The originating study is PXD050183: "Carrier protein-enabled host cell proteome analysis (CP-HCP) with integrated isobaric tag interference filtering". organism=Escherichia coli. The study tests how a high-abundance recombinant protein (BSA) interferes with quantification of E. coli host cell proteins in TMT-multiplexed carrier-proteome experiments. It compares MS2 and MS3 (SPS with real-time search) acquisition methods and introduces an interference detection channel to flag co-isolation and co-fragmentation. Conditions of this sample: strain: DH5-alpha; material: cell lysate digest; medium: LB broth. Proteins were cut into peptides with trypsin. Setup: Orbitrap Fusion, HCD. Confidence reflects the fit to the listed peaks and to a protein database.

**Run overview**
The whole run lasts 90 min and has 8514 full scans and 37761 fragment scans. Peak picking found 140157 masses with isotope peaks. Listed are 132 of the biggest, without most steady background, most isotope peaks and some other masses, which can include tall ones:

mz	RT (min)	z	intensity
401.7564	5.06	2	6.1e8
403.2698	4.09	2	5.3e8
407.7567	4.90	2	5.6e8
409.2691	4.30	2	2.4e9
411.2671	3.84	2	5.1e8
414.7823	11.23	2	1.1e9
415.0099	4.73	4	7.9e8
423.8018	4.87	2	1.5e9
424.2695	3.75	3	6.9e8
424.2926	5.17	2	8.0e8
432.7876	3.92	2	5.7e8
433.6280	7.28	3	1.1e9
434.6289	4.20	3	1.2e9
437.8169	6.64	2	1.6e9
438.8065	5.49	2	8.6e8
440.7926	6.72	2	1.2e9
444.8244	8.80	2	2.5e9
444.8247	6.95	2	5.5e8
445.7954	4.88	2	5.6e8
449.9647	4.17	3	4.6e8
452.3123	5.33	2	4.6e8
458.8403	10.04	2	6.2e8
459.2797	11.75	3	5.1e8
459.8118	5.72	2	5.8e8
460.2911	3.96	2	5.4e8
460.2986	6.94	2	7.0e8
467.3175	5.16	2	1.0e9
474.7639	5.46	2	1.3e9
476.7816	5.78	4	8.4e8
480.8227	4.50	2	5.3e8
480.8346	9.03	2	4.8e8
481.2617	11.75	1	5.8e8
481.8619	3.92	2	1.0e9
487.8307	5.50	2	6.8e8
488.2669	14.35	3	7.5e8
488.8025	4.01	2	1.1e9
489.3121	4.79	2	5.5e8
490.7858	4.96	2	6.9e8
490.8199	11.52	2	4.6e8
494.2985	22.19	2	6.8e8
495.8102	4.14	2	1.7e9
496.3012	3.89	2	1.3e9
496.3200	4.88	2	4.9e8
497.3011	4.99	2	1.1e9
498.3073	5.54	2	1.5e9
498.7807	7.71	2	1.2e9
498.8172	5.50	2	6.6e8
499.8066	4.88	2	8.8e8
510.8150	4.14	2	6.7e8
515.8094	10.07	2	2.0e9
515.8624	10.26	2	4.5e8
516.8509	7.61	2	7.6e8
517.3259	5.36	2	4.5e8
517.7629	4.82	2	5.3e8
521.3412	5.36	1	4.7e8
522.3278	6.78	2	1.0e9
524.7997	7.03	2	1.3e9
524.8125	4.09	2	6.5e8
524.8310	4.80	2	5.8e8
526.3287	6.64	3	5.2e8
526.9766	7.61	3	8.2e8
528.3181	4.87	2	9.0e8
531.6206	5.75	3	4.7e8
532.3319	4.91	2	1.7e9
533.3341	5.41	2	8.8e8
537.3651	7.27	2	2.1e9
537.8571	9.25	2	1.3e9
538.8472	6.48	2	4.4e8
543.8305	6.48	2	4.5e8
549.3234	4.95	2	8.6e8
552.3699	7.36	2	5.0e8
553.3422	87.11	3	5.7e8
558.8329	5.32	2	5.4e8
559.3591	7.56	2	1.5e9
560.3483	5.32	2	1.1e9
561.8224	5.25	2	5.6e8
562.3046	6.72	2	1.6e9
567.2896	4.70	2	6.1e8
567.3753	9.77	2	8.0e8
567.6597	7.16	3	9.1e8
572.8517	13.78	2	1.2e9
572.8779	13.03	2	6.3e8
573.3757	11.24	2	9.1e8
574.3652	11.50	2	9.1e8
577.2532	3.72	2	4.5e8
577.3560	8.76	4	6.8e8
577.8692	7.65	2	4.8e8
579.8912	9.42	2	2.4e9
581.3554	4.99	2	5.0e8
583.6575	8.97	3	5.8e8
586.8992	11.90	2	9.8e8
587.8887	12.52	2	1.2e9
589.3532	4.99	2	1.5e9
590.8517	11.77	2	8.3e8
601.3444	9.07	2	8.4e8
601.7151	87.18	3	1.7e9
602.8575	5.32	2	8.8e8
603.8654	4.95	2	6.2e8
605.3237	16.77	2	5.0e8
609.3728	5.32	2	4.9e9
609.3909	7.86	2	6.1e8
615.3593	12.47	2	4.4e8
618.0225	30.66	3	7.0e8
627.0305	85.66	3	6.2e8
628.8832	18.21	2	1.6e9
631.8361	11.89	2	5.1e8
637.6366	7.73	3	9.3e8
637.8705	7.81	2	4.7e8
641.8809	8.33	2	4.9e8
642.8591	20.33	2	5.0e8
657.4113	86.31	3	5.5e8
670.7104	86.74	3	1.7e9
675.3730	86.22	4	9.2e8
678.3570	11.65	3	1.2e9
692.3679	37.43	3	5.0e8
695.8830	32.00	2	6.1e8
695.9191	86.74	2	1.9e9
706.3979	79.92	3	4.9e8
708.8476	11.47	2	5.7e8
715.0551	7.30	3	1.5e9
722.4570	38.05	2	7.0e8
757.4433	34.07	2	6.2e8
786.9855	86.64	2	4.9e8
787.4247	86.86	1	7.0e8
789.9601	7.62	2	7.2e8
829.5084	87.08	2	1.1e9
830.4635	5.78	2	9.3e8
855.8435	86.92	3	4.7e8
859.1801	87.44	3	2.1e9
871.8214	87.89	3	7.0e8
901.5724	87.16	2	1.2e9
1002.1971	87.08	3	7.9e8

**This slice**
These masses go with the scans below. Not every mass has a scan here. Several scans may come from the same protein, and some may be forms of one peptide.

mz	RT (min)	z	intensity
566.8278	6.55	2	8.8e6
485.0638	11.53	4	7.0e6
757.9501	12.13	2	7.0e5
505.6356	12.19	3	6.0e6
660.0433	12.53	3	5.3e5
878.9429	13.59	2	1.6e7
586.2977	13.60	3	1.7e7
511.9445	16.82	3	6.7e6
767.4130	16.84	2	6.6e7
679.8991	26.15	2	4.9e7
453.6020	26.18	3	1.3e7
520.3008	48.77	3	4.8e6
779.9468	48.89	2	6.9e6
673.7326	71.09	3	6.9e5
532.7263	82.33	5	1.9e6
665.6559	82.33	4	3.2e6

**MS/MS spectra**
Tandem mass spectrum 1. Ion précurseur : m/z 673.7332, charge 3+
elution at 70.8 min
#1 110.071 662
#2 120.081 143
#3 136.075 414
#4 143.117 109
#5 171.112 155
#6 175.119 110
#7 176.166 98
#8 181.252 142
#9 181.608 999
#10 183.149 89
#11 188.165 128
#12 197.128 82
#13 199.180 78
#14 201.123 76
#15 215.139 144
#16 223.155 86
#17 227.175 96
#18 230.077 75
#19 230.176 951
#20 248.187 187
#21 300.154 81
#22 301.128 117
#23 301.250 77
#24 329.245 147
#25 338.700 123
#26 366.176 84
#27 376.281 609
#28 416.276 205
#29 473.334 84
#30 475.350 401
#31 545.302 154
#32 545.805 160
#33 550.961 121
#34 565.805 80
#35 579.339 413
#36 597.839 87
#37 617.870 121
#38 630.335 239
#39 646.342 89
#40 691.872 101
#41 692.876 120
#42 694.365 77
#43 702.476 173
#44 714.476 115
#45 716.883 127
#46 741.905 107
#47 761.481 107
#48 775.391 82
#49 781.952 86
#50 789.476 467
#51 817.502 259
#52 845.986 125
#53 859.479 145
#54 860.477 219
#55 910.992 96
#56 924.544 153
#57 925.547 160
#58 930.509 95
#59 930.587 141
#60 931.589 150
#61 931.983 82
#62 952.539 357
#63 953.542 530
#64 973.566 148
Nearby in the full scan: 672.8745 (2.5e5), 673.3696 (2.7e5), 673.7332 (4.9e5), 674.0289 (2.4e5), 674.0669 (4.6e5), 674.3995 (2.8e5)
Proposed peptide: [TMT6plex]-VSYPIYHIDNIVK[TMT6plex]
ID confidence: 99%
Other possibilities: n/a
From: Phosphoenolpyruvate carboxykinase (ATP) (pckA, Q8X733)
Peak labels:
immonium H 110.07
immonium Y 136.08
a1 301.25
b1 329.25
y1 376.28
b2 416.28
y2 475.35
b7^2 545.30
b7^2 13C 545.81
b3 579.34
y4 702.48
a5 761.48
b5 789.48
y5 817.50
y12^2 845.99
a6 924.54
a6 13C 925.55
y6 930.59
y6 13C 931.59
b6 952.54

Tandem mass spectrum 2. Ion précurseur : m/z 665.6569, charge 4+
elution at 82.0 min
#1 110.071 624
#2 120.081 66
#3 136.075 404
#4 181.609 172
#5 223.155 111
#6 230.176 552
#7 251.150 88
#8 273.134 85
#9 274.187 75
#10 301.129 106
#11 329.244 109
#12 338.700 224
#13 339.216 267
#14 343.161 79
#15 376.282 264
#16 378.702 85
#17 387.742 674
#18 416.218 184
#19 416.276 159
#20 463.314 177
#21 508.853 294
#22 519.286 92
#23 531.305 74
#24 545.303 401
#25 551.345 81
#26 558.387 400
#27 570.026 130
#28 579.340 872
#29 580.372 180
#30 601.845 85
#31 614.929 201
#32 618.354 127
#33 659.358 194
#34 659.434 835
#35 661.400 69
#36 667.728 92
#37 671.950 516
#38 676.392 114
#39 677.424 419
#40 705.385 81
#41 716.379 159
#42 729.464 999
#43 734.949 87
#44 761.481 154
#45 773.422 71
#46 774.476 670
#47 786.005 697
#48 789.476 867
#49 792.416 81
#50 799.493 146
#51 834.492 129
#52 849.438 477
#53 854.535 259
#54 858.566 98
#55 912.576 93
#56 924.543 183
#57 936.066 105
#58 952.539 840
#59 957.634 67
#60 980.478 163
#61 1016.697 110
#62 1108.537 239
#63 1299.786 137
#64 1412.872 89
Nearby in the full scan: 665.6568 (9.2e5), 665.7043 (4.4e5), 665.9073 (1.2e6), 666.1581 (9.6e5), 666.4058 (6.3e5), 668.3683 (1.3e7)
Relative to scan 1, the neutral mass is about 640.42 Da heavier. Recurring here: that scan's b1, b2, b3, b5, b6, b7^2 and y1.
Proposed peptide: [TMT6plex]-VSYPIYHIDNIVK[TMT6plex]PVSK[TMT6plex]
ID confidence: 99%
Other possibilities: n/a
From: Phosphoenolpyruvate carboxykinase (ATP) (pckA, Q8X733)
Peak labels:
immonium H 110.07
immonium Y 136.08
y2-18^2 223.16
int(HI) 251.15
int(YH-28) 273.13
int(YH) 301.13
b1 329.24
int(IDN) 343.16
y1 376.28
b2 416.28
y2 463.31
y5^2 508.85
b7^2 545.30
a3 551.35
y6^2 558.39
y11^3 570.03
b3 579.34
b8^2 601.85
y7^2 614.93
b9^2 659.36
y4 659.43
p-17^4 661.40
b13^3 667.73
y8^2 671.95
b4 676.39
b10^2 716.38
y9^2 729.46
a5 761.48
y10^2 786.01
b5 789.48
y11^2 854.54
a6 924.54
y12^2 936.07
b6 952.54
y5 1016.70

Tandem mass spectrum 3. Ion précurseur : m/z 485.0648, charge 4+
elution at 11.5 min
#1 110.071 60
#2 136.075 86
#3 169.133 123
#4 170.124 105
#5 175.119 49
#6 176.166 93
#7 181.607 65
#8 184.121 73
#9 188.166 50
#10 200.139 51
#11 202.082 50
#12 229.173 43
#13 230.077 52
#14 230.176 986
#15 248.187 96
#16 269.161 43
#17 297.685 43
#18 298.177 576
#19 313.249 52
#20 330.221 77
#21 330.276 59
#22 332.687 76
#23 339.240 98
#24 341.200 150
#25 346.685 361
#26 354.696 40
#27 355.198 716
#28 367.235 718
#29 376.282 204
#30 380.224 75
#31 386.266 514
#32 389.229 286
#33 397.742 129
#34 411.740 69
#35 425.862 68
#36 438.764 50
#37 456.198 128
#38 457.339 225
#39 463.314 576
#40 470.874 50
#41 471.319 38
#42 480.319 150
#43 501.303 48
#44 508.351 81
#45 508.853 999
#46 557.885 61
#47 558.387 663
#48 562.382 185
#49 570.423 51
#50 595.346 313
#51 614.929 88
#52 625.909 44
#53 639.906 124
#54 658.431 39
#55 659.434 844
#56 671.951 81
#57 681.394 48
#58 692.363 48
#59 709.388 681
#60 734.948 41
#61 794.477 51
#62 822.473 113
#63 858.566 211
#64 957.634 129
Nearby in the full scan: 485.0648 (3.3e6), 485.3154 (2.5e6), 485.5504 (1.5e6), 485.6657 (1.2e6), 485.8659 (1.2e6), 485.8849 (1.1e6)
Compared with scan 2, the neutral mass is about 722.37 Da lighter. Shared peaks include scan 2's y1, y2, y4, y5^2, y6^2, y7^2 and y8^2. Shifted by that mass, divided by the ion's charge: scan 2's b7^2 to 184.12 (b1^2 here), b9^2 to 298.18 (b3^2 here), b10^2 to 355.20 (b4^2 here).
Proposed peptide: [TMT6plex]-HIDNIVK[TMT6plex]PVSK[TMT6plex]
ID confidence: 99%
Other possibilities: n/a
From: Phosphoenolpyruvate carboxykinase (ATP) (pckA, Q8X733)
Peak labels:
immonium H 110.07
b1^2 184.12
b3^2 298.18
y4^2 330.22
a1 339.24
b4-17^2 346.69
b4^2 355.20
b1 367.24
y1 376.28
b5^2 411.74
int(VK[TMT6plex]) 457.34
y2 463.31
b2 480.32
y5^2 508.85
y6^2 558.39
y3 562.38
int(IVK[TMT6plex]) 570.42
b3 595.35
y7^2 614.93
b7^2 639.91
y4 659.43
y8^2 671.95
a4 681.39
b4-17 692.36
b4 709.39
a5 794.48
b5 822.47

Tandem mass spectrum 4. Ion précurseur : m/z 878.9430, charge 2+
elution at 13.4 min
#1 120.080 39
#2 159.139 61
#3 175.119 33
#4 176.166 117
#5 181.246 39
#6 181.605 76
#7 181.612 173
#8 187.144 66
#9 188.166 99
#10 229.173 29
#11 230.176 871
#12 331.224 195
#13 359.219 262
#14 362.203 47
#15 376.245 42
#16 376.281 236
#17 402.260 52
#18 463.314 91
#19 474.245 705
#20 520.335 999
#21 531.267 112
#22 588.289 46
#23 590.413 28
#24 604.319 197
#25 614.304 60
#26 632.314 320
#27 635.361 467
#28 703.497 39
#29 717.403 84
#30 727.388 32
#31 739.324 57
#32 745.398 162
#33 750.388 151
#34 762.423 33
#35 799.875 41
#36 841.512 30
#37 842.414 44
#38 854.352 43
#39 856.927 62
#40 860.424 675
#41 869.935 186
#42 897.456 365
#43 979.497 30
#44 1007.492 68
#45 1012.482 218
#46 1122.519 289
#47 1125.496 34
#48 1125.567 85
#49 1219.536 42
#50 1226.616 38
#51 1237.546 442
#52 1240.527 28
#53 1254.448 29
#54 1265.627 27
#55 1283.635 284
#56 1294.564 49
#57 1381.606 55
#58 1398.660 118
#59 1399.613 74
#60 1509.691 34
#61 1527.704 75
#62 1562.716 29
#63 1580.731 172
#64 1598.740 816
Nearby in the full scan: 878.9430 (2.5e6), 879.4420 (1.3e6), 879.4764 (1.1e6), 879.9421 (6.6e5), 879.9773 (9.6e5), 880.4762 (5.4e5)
Proposed peptide: [TMT6plex]-EDGTIDFDDGSK[TMT6plex]
ID confidence: 99%
Other possibilities: n/a
From: Phosphoenolpyruvate carboxykinase (ATP) (pckA, Q8X733)
Peak labels:
immonium F 120.08
a1 331.22
b1 359.22
y1 376.28
y2 463.31
b2 474.25
y3 520.34
b3 531.27
a4 604.32
b4-18 614.30
b4 632.31
y4 635.36
a5 717.40
b5-18 727.39
b5 745.40
y5 750.39
b6-18 842.41
b6 860.42
p-18^2 869.94
y6 897.46
a7 979.50
b7 1007.49
y7 1012.48
b8 1122.52
y8 1125.57
b9-18 1219.54
y9 1226.62
b9 1237.55
y10-18 1265.63
y10 1283.64
b10 1294.56
b11 1381.61
y11 1398.66

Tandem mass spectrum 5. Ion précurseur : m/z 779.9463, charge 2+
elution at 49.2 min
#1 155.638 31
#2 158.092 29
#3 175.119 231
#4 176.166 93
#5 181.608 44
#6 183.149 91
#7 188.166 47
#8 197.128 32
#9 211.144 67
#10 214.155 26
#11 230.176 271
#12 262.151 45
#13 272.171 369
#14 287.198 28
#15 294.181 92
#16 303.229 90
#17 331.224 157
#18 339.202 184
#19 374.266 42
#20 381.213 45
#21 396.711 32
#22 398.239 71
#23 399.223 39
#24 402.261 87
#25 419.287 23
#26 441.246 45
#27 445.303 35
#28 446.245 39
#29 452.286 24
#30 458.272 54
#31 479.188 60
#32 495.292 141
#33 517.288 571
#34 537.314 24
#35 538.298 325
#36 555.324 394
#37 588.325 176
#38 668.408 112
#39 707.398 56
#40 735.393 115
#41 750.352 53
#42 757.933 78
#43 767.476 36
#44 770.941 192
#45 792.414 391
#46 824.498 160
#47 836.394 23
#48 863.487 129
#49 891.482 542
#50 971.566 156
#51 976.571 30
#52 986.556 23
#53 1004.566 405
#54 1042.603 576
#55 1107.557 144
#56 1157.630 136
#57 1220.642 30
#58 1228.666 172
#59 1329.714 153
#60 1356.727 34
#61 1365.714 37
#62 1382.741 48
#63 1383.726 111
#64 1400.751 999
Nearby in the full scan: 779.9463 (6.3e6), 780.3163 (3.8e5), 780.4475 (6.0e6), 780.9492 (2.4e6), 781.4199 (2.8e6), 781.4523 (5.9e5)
Proposed peptide: [TMT6plex]-TADAFGVLPPVSR
ID confidence: 99%
Other possibilities: n/a
From: Phosphoenolpyruvate carboxykinase (ATP) (pckA, Q8X733)
Peak labels:
y1-17 158.09
y1 175.12
int(LP-28) 183.15
int(PV) 197.13
int(LP) 211.14
y2 262.15
int(PPV) 294.18
int(PPVS) 381.21
y4-17 441.25
y4 458.27
y5-18 537.31
y5-17 538.30
y5 555.32
y6 668.41
b5 735.39
y7 767.48
p-18^2 770.94
b6 792.41
y8 824.50
a7 863.49
b7 891.48
y9 971.57
a8 976.57
b8-18 986.56
b8 1004.57
y10 1042.60
y11 1157.63
y12 1228.67

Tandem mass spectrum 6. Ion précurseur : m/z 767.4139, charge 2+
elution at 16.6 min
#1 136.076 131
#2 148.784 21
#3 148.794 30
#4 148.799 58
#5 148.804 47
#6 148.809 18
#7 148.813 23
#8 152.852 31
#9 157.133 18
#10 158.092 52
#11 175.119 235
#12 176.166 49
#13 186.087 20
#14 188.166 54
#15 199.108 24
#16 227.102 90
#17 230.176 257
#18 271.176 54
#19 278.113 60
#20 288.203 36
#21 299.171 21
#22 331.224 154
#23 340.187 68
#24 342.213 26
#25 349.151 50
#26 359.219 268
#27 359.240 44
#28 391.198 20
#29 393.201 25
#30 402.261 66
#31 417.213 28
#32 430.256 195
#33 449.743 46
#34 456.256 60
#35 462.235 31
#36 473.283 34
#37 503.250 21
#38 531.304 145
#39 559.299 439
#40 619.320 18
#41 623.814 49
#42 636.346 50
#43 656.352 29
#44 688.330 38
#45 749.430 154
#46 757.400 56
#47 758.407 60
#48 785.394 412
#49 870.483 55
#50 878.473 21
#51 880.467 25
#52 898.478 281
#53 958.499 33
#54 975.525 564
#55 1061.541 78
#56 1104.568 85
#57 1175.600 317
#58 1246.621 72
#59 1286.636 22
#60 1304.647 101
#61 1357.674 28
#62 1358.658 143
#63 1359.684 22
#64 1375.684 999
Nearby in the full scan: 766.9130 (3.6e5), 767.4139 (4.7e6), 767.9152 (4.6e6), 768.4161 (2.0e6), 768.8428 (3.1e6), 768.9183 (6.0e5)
Proposed peptide: [TMT6plex]-EAEPEIYNAIR
ID confidence: 99%
Other possibilities: n/a
From: Phosphoenolpyruvate carboxykinase (ATP) (pckA, Q8X733)
Peak labels:
immonium Y 136.08
y1-17 158.09
y1 175.12
int(NA) 186.09
int(EP-28) 199.11
int(EP) 227.10
y2-17 271.18
int(YN) 278.11
y2 288.20
int(NAI) 299.17
a1 331.22
int(PEI) 340.19
y3-17 342.21
int(YNA) 349.15
b1 359.22
y3 359.24
int(IYN) 391.20
a2 402.26
b2 430.26
y4-17 456.26
int(IYNA) 462.24
y4 473.28
int(PEIY) 503.25
a3 531.30
b3 559.30
y5-17 619.32
y5 636.35
b4 656.35
int(PEIYNA) 688.33
y6 749.43
p-18^2 758.41
b5 785.39
a6 870.48
y7 878.47
b6-18 880.47
b6 898.48
y8-17 958.50
y8 975.53
b7 1061.54
y9 1104.57
b8 1175.60
b9 1246.62
b10 1359.68

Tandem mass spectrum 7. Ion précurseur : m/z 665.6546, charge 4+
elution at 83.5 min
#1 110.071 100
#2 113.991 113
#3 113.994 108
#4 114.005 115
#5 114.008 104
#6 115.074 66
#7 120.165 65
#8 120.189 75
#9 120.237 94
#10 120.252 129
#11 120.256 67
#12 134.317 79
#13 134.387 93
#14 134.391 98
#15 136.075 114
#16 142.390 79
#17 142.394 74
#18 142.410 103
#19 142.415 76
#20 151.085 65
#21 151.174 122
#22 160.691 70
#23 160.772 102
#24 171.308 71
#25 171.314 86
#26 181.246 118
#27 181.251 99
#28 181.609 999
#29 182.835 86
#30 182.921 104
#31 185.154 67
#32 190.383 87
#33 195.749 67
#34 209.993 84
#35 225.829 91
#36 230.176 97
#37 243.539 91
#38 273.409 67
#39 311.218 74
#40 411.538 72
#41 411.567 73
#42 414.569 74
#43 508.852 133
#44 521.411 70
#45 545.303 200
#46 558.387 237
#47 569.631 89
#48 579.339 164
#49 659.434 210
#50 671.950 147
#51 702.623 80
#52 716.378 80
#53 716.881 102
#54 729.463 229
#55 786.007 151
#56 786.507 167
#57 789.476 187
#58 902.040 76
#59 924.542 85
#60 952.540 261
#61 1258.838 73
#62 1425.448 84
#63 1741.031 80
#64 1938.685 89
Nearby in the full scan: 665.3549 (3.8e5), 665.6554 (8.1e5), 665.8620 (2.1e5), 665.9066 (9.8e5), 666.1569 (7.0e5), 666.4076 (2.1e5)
The same precursor as scan 2, but 2 min later. Shared peaks include that scan's b7^2, b10^2, y4, y5^2, y6^2, y8^2, y9^2 and y10^2.
Proposed peptide: [TMT6plex]-VSYPIYHIDNIVK[TMT6plex]PVSK[TMT6plex]
ID confidence: 99%
Other possibilities: n/a
From: Phosphoenolpyruvate carboxykinase (ATP) (pckA, Q8X733)
Peak labels:
immonium H 110.07
immonium Y 136.08
y5^2 508.85
b7^2 545.30
y6^2 558.39
b3 579.34
y4 659.43
y8^2 671.95
b10^2 716.38
b10^2 13C 716.88
y9^2 729.46
y10^2 786.01
y10^2 13C 786.51
b5 789.48
a6 924.54
b6 952.54

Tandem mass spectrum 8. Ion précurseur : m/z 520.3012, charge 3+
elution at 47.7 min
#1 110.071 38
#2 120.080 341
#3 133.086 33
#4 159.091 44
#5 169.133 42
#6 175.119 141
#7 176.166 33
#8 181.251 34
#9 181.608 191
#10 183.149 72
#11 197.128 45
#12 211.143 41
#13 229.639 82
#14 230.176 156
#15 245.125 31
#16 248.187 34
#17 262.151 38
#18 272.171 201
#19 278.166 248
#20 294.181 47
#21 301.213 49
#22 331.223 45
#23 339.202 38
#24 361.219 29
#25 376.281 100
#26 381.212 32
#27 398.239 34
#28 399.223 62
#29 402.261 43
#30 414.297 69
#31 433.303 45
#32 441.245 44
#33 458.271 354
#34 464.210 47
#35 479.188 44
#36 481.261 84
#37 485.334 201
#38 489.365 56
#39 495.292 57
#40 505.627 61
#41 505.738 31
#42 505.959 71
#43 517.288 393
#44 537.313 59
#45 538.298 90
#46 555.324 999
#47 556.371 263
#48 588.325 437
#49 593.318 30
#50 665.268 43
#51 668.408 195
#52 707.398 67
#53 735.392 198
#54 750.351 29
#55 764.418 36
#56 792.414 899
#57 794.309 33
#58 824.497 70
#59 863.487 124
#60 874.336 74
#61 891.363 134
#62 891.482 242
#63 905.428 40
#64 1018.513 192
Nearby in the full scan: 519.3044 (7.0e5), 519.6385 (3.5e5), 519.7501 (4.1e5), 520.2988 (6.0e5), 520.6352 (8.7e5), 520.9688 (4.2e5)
Same neutral mass as scan 5, at another charge, but 2 min earlier. Shared peaks include that scan's b6, b7, y1, y2, y4, y5, y6 and y8.
Proposed peptide: [TMT6plex]-TADAFGVLPPVSR
ID confidence: 99%
Other possibilities: n/a
From: Phosphoenolpyruvate carboxykinase (ATP) (pckA, Q8X733)
Peak labels:
immonium F 120.08
int(PV-28) 169.13
y1 175.12
int(LP-28) 183.15
int(PV) 197.13
int(LP) 211.14
y4^2 229.64
y2-17 245.13
y2 262.15
y5^2 278.17
int(PPV) 294.18
y3 361.22
int(PPVS) 381.21
y4-17 441.25
y4 458.27
y5-18 537.31
y5-17 538.30
y5 555.32
y6 668.41
b5 735.39
a6 764.42
b6 792.41
y8 824.50
a7 863.49
b7 891.48

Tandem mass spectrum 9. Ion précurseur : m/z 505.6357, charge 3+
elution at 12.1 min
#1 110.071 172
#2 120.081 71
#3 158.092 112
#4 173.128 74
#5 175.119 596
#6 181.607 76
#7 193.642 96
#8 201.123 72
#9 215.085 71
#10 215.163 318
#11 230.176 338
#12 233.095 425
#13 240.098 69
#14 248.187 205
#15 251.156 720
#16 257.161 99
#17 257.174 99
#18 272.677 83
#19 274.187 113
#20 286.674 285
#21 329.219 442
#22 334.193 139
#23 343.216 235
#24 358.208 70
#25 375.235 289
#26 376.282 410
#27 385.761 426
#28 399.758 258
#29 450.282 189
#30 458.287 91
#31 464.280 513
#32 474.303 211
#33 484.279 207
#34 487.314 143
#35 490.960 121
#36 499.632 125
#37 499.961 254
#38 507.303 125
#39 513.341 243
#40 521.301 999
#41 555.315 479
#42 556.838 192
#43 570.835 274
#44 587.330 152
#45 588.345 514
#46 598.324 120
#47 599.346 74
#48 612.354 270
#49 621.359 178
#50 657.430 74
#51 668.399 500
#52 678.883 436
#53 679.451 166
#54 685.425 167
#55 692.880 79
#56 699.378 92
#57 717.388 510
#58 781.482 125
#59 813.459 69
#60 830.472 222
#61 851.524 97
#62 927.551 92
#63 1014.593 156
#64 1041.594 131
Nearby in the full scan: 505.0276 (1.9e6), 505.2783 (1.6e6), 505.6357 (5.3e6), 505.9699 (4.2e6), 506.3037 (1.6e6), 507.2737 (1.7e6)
Proposed peptide: [TMT6plex]-RDALLENVTVR
ID confidence: 99%
Other possibilities: n/a
From: Phosphoenolpyruvate carboxykinase (ATP) (pckA, Q8X733)
Peak labels:
y1-17 158.09
int(VT-28) 173.13
y1 175.12
b1^2 193.64
int(VT) 201.12
b2^2 251.16
y2-17 257.16
y2 274.19
b3^2 286.67
b4^2 343.22
y3-17 358.21
y3 375.24
b5^2 399.76
b6^2 464.28
y4 474.30
b2-17 484.28
p-18^3 499.63
p-17^3 499.96
b7^2 521.30
b3-17 555.32
b8^2 570.84
y5 588.35
b9-18^2 612.35
b9^2 621.36
a4 657.43
b4-17 668.40
b4 685.43
y6-18 699.38
y6 717.39
b5-17 781.48
y7-17 813.46
y7 830.47
b6 927.55
y9 1014.59
b7 1041.59

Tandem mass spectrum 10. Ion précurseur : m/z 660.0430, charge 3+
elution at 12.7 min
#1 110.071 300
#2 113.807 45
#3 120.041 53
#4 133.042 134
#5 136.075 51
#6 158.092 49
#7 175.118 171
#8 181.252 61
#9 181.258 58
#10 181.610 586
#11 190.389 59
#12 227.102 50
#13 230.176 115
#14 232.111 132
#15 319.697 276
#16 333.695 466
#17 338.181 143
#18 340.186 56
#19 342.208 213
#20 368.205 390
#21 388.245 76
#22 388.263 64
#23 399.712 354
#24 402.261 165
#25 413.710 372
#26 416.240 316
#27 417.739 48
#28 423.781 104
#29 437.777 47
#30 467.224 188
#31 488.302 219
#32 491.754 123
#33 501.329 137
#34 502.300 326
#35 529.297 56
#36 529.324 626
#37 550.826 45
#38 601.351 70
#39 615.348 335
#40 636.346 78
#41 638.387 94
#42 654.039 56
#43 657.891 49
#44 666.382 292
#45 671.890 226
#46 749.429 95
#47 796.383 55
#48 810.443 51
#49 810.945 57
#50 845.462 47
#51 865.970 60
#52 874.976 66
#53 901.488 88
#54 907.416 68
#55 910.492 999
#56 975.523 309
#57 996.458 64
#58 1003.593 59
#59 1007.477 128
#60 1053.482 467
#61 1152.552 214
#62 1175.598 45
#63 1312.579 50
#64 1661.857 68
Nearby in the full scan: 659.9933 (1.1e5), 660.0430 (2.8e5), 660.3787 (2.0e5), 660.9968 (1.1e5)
Relative to scan 6, this peptide measures about 444.29 Da heavier. Recurring here: scan 6's y1, y5, y6 and y8. Shifted by that mass: scan 6's b3 to 1003.59 (b5 here).
Proposed peptide: [TMT6plex]-SK[TMT6plex]EAEPEIYNAIR
ID confidence: 99%
Other possibilities: n/a
From: Phosphoenolpyruvate carboxykinase (ATP) (pckA, Q8X733)
Peak labels:
immonium Y 136.08
y1-17 158.09
y1 175.12
b3^2 402.26
b4^2 437.78
b5^2 502.30
b6^2 550.83
b7^2 615.35
y5 636.35
p-18^3 654.04
b8^2 671.89
y6 749.43
b10^2 810.44
b10^2 13C 810.95
y8 975.52
b5 1003.59
y10 1175.60

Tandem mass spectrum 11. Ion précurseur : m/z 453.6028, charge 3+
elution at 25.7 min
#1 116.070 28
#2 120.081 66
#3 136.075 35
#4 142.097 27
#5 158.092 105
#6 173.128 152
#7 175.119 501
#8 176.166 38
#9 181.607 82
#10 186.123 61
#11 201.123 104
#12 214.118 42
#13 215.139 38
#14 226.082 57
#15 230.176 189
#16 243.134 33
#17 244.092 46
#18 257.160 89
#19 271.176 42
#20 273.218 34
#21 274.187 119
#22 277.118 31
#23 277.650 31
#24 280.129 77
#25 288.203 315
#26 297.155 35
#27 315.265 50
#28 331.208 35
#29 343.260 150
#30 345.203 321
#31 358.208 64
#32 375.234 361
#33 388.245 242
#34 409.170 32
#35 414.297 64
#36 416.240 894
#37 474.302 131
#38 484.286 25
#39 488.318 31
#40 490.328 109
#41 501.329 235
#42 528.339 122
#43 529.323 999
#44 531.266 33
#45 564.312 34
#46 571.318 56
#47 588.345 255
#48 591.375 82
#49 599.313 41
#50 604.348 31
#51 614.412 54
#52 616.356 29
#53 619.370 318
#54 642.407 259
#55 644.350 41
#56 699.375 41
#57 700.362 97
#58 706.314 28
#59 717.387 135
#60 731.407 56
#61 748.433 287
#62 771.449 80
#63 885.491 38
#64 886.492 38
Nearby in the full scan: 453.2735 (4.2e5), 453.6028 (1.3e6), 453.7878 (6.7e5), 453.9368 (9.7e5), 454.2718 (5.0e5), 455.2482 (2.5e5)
Against scan 9, the neutral mass is about 156.10 Da lighter. The peaks in common include scan 9's y1, y2, y3, y4, y5 and y6. Moved by the same mass: scan 9's b4 to 529.32 (b3 here), b6 to 771.45 (b5 here), b7 to 885.49 (b6 here).
Proposed peptide: [TMT6plex]-DALLENVTVR
ID confidence: 99%
Other possibilities: n/a
From: Phosphoenolpyruvate carboxykinase (ATP) (pckA, Q8X733)
Peak labels:
y1-17 158.09
int(VT-28) 173.13
y1 175.12
int(NV-28) 186.12
int(VT) 201.12
int(NV) 214.12
int(LE-28) 215.14
int(EN-18) 226.08
int(LE) 243.13
int(EN) 244.09
y2-17 257.16
y2 274.19
b1 345.20
y3-17 358.21
y3 375.23
a2 388.25
b2 416.24
y4 474.30
a3 501.33
b3 529.32
y5-17 571.32
y5 588.35
a4 614.41
b4 642.41
y6-18 699.38
y6-17 700.36
y6 717.39
b5 771.45
b6 885.49
b6 13C 886.49

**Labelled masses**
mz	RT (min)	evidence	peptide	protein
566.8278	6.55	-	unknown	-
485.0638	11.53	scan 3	[TMT6plex]-HIDNIVK[TMT6plex]PVSK[TMT6plex]	pckA
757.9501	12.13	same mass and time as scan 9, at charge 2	[TMT6plex]-RDALLENVTVR	pckA
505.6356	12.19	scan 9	[TMT6plex]-RDALLENVTVR	pckA
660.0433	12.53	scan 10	[TMT6plex]-SK[TMT6plex]EAEPEIYNAIR	pckA
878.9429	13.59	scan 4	[TMT6plex]-EDGTIDFDDGSK[TMT6plex]	pckA
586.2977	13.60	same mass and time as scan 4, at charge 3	[TMT6plex]-EDGTIDFDDGSK[TMT6plex]	pckA
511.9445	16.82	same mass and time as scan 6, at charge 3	[TMT6plex]-EAEPEIYNAIR	pckA
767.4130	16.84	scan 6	[TMT6plex]-EAEPEIYNAIR	pckA
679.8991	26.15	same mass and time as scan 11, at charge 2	[TMT6plex]-DALLENVTVR	pckA
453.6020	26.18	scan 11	[TMT6plex]-DALLENVTVR	pckA
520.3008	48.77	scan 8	[TMT6plex]-TADAFGVLPPVSR	pckA
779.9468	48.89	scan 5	[TMT6plex]-TADAFGVLPPVSR	pckA
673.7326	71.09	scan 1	[TMT6plex]-VSYPIYHIDNIVK[TMT6plex]	pckA
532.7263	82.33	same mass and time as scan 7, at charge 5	[TMT6plex]-VSYPIYHIDNIVK[TMT6plex]PVSK[TMT6plex]	pckA
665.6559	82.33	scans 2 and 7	[TMT6plex]-VSYPIYHIDNIVK[TMT6plex]PVSK[TMT6plex]	pckA

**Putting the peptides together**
- Scans 1, 2, 3, 4, 5, 6, 7, 8, 9, 10 and 11: 9 peptides of Phosphoenolpyruvate carboxykinase (ATP) (pckA, Q8X733). These scans cover residues 293-328, 334-350 and 361-373 of its 540 residues.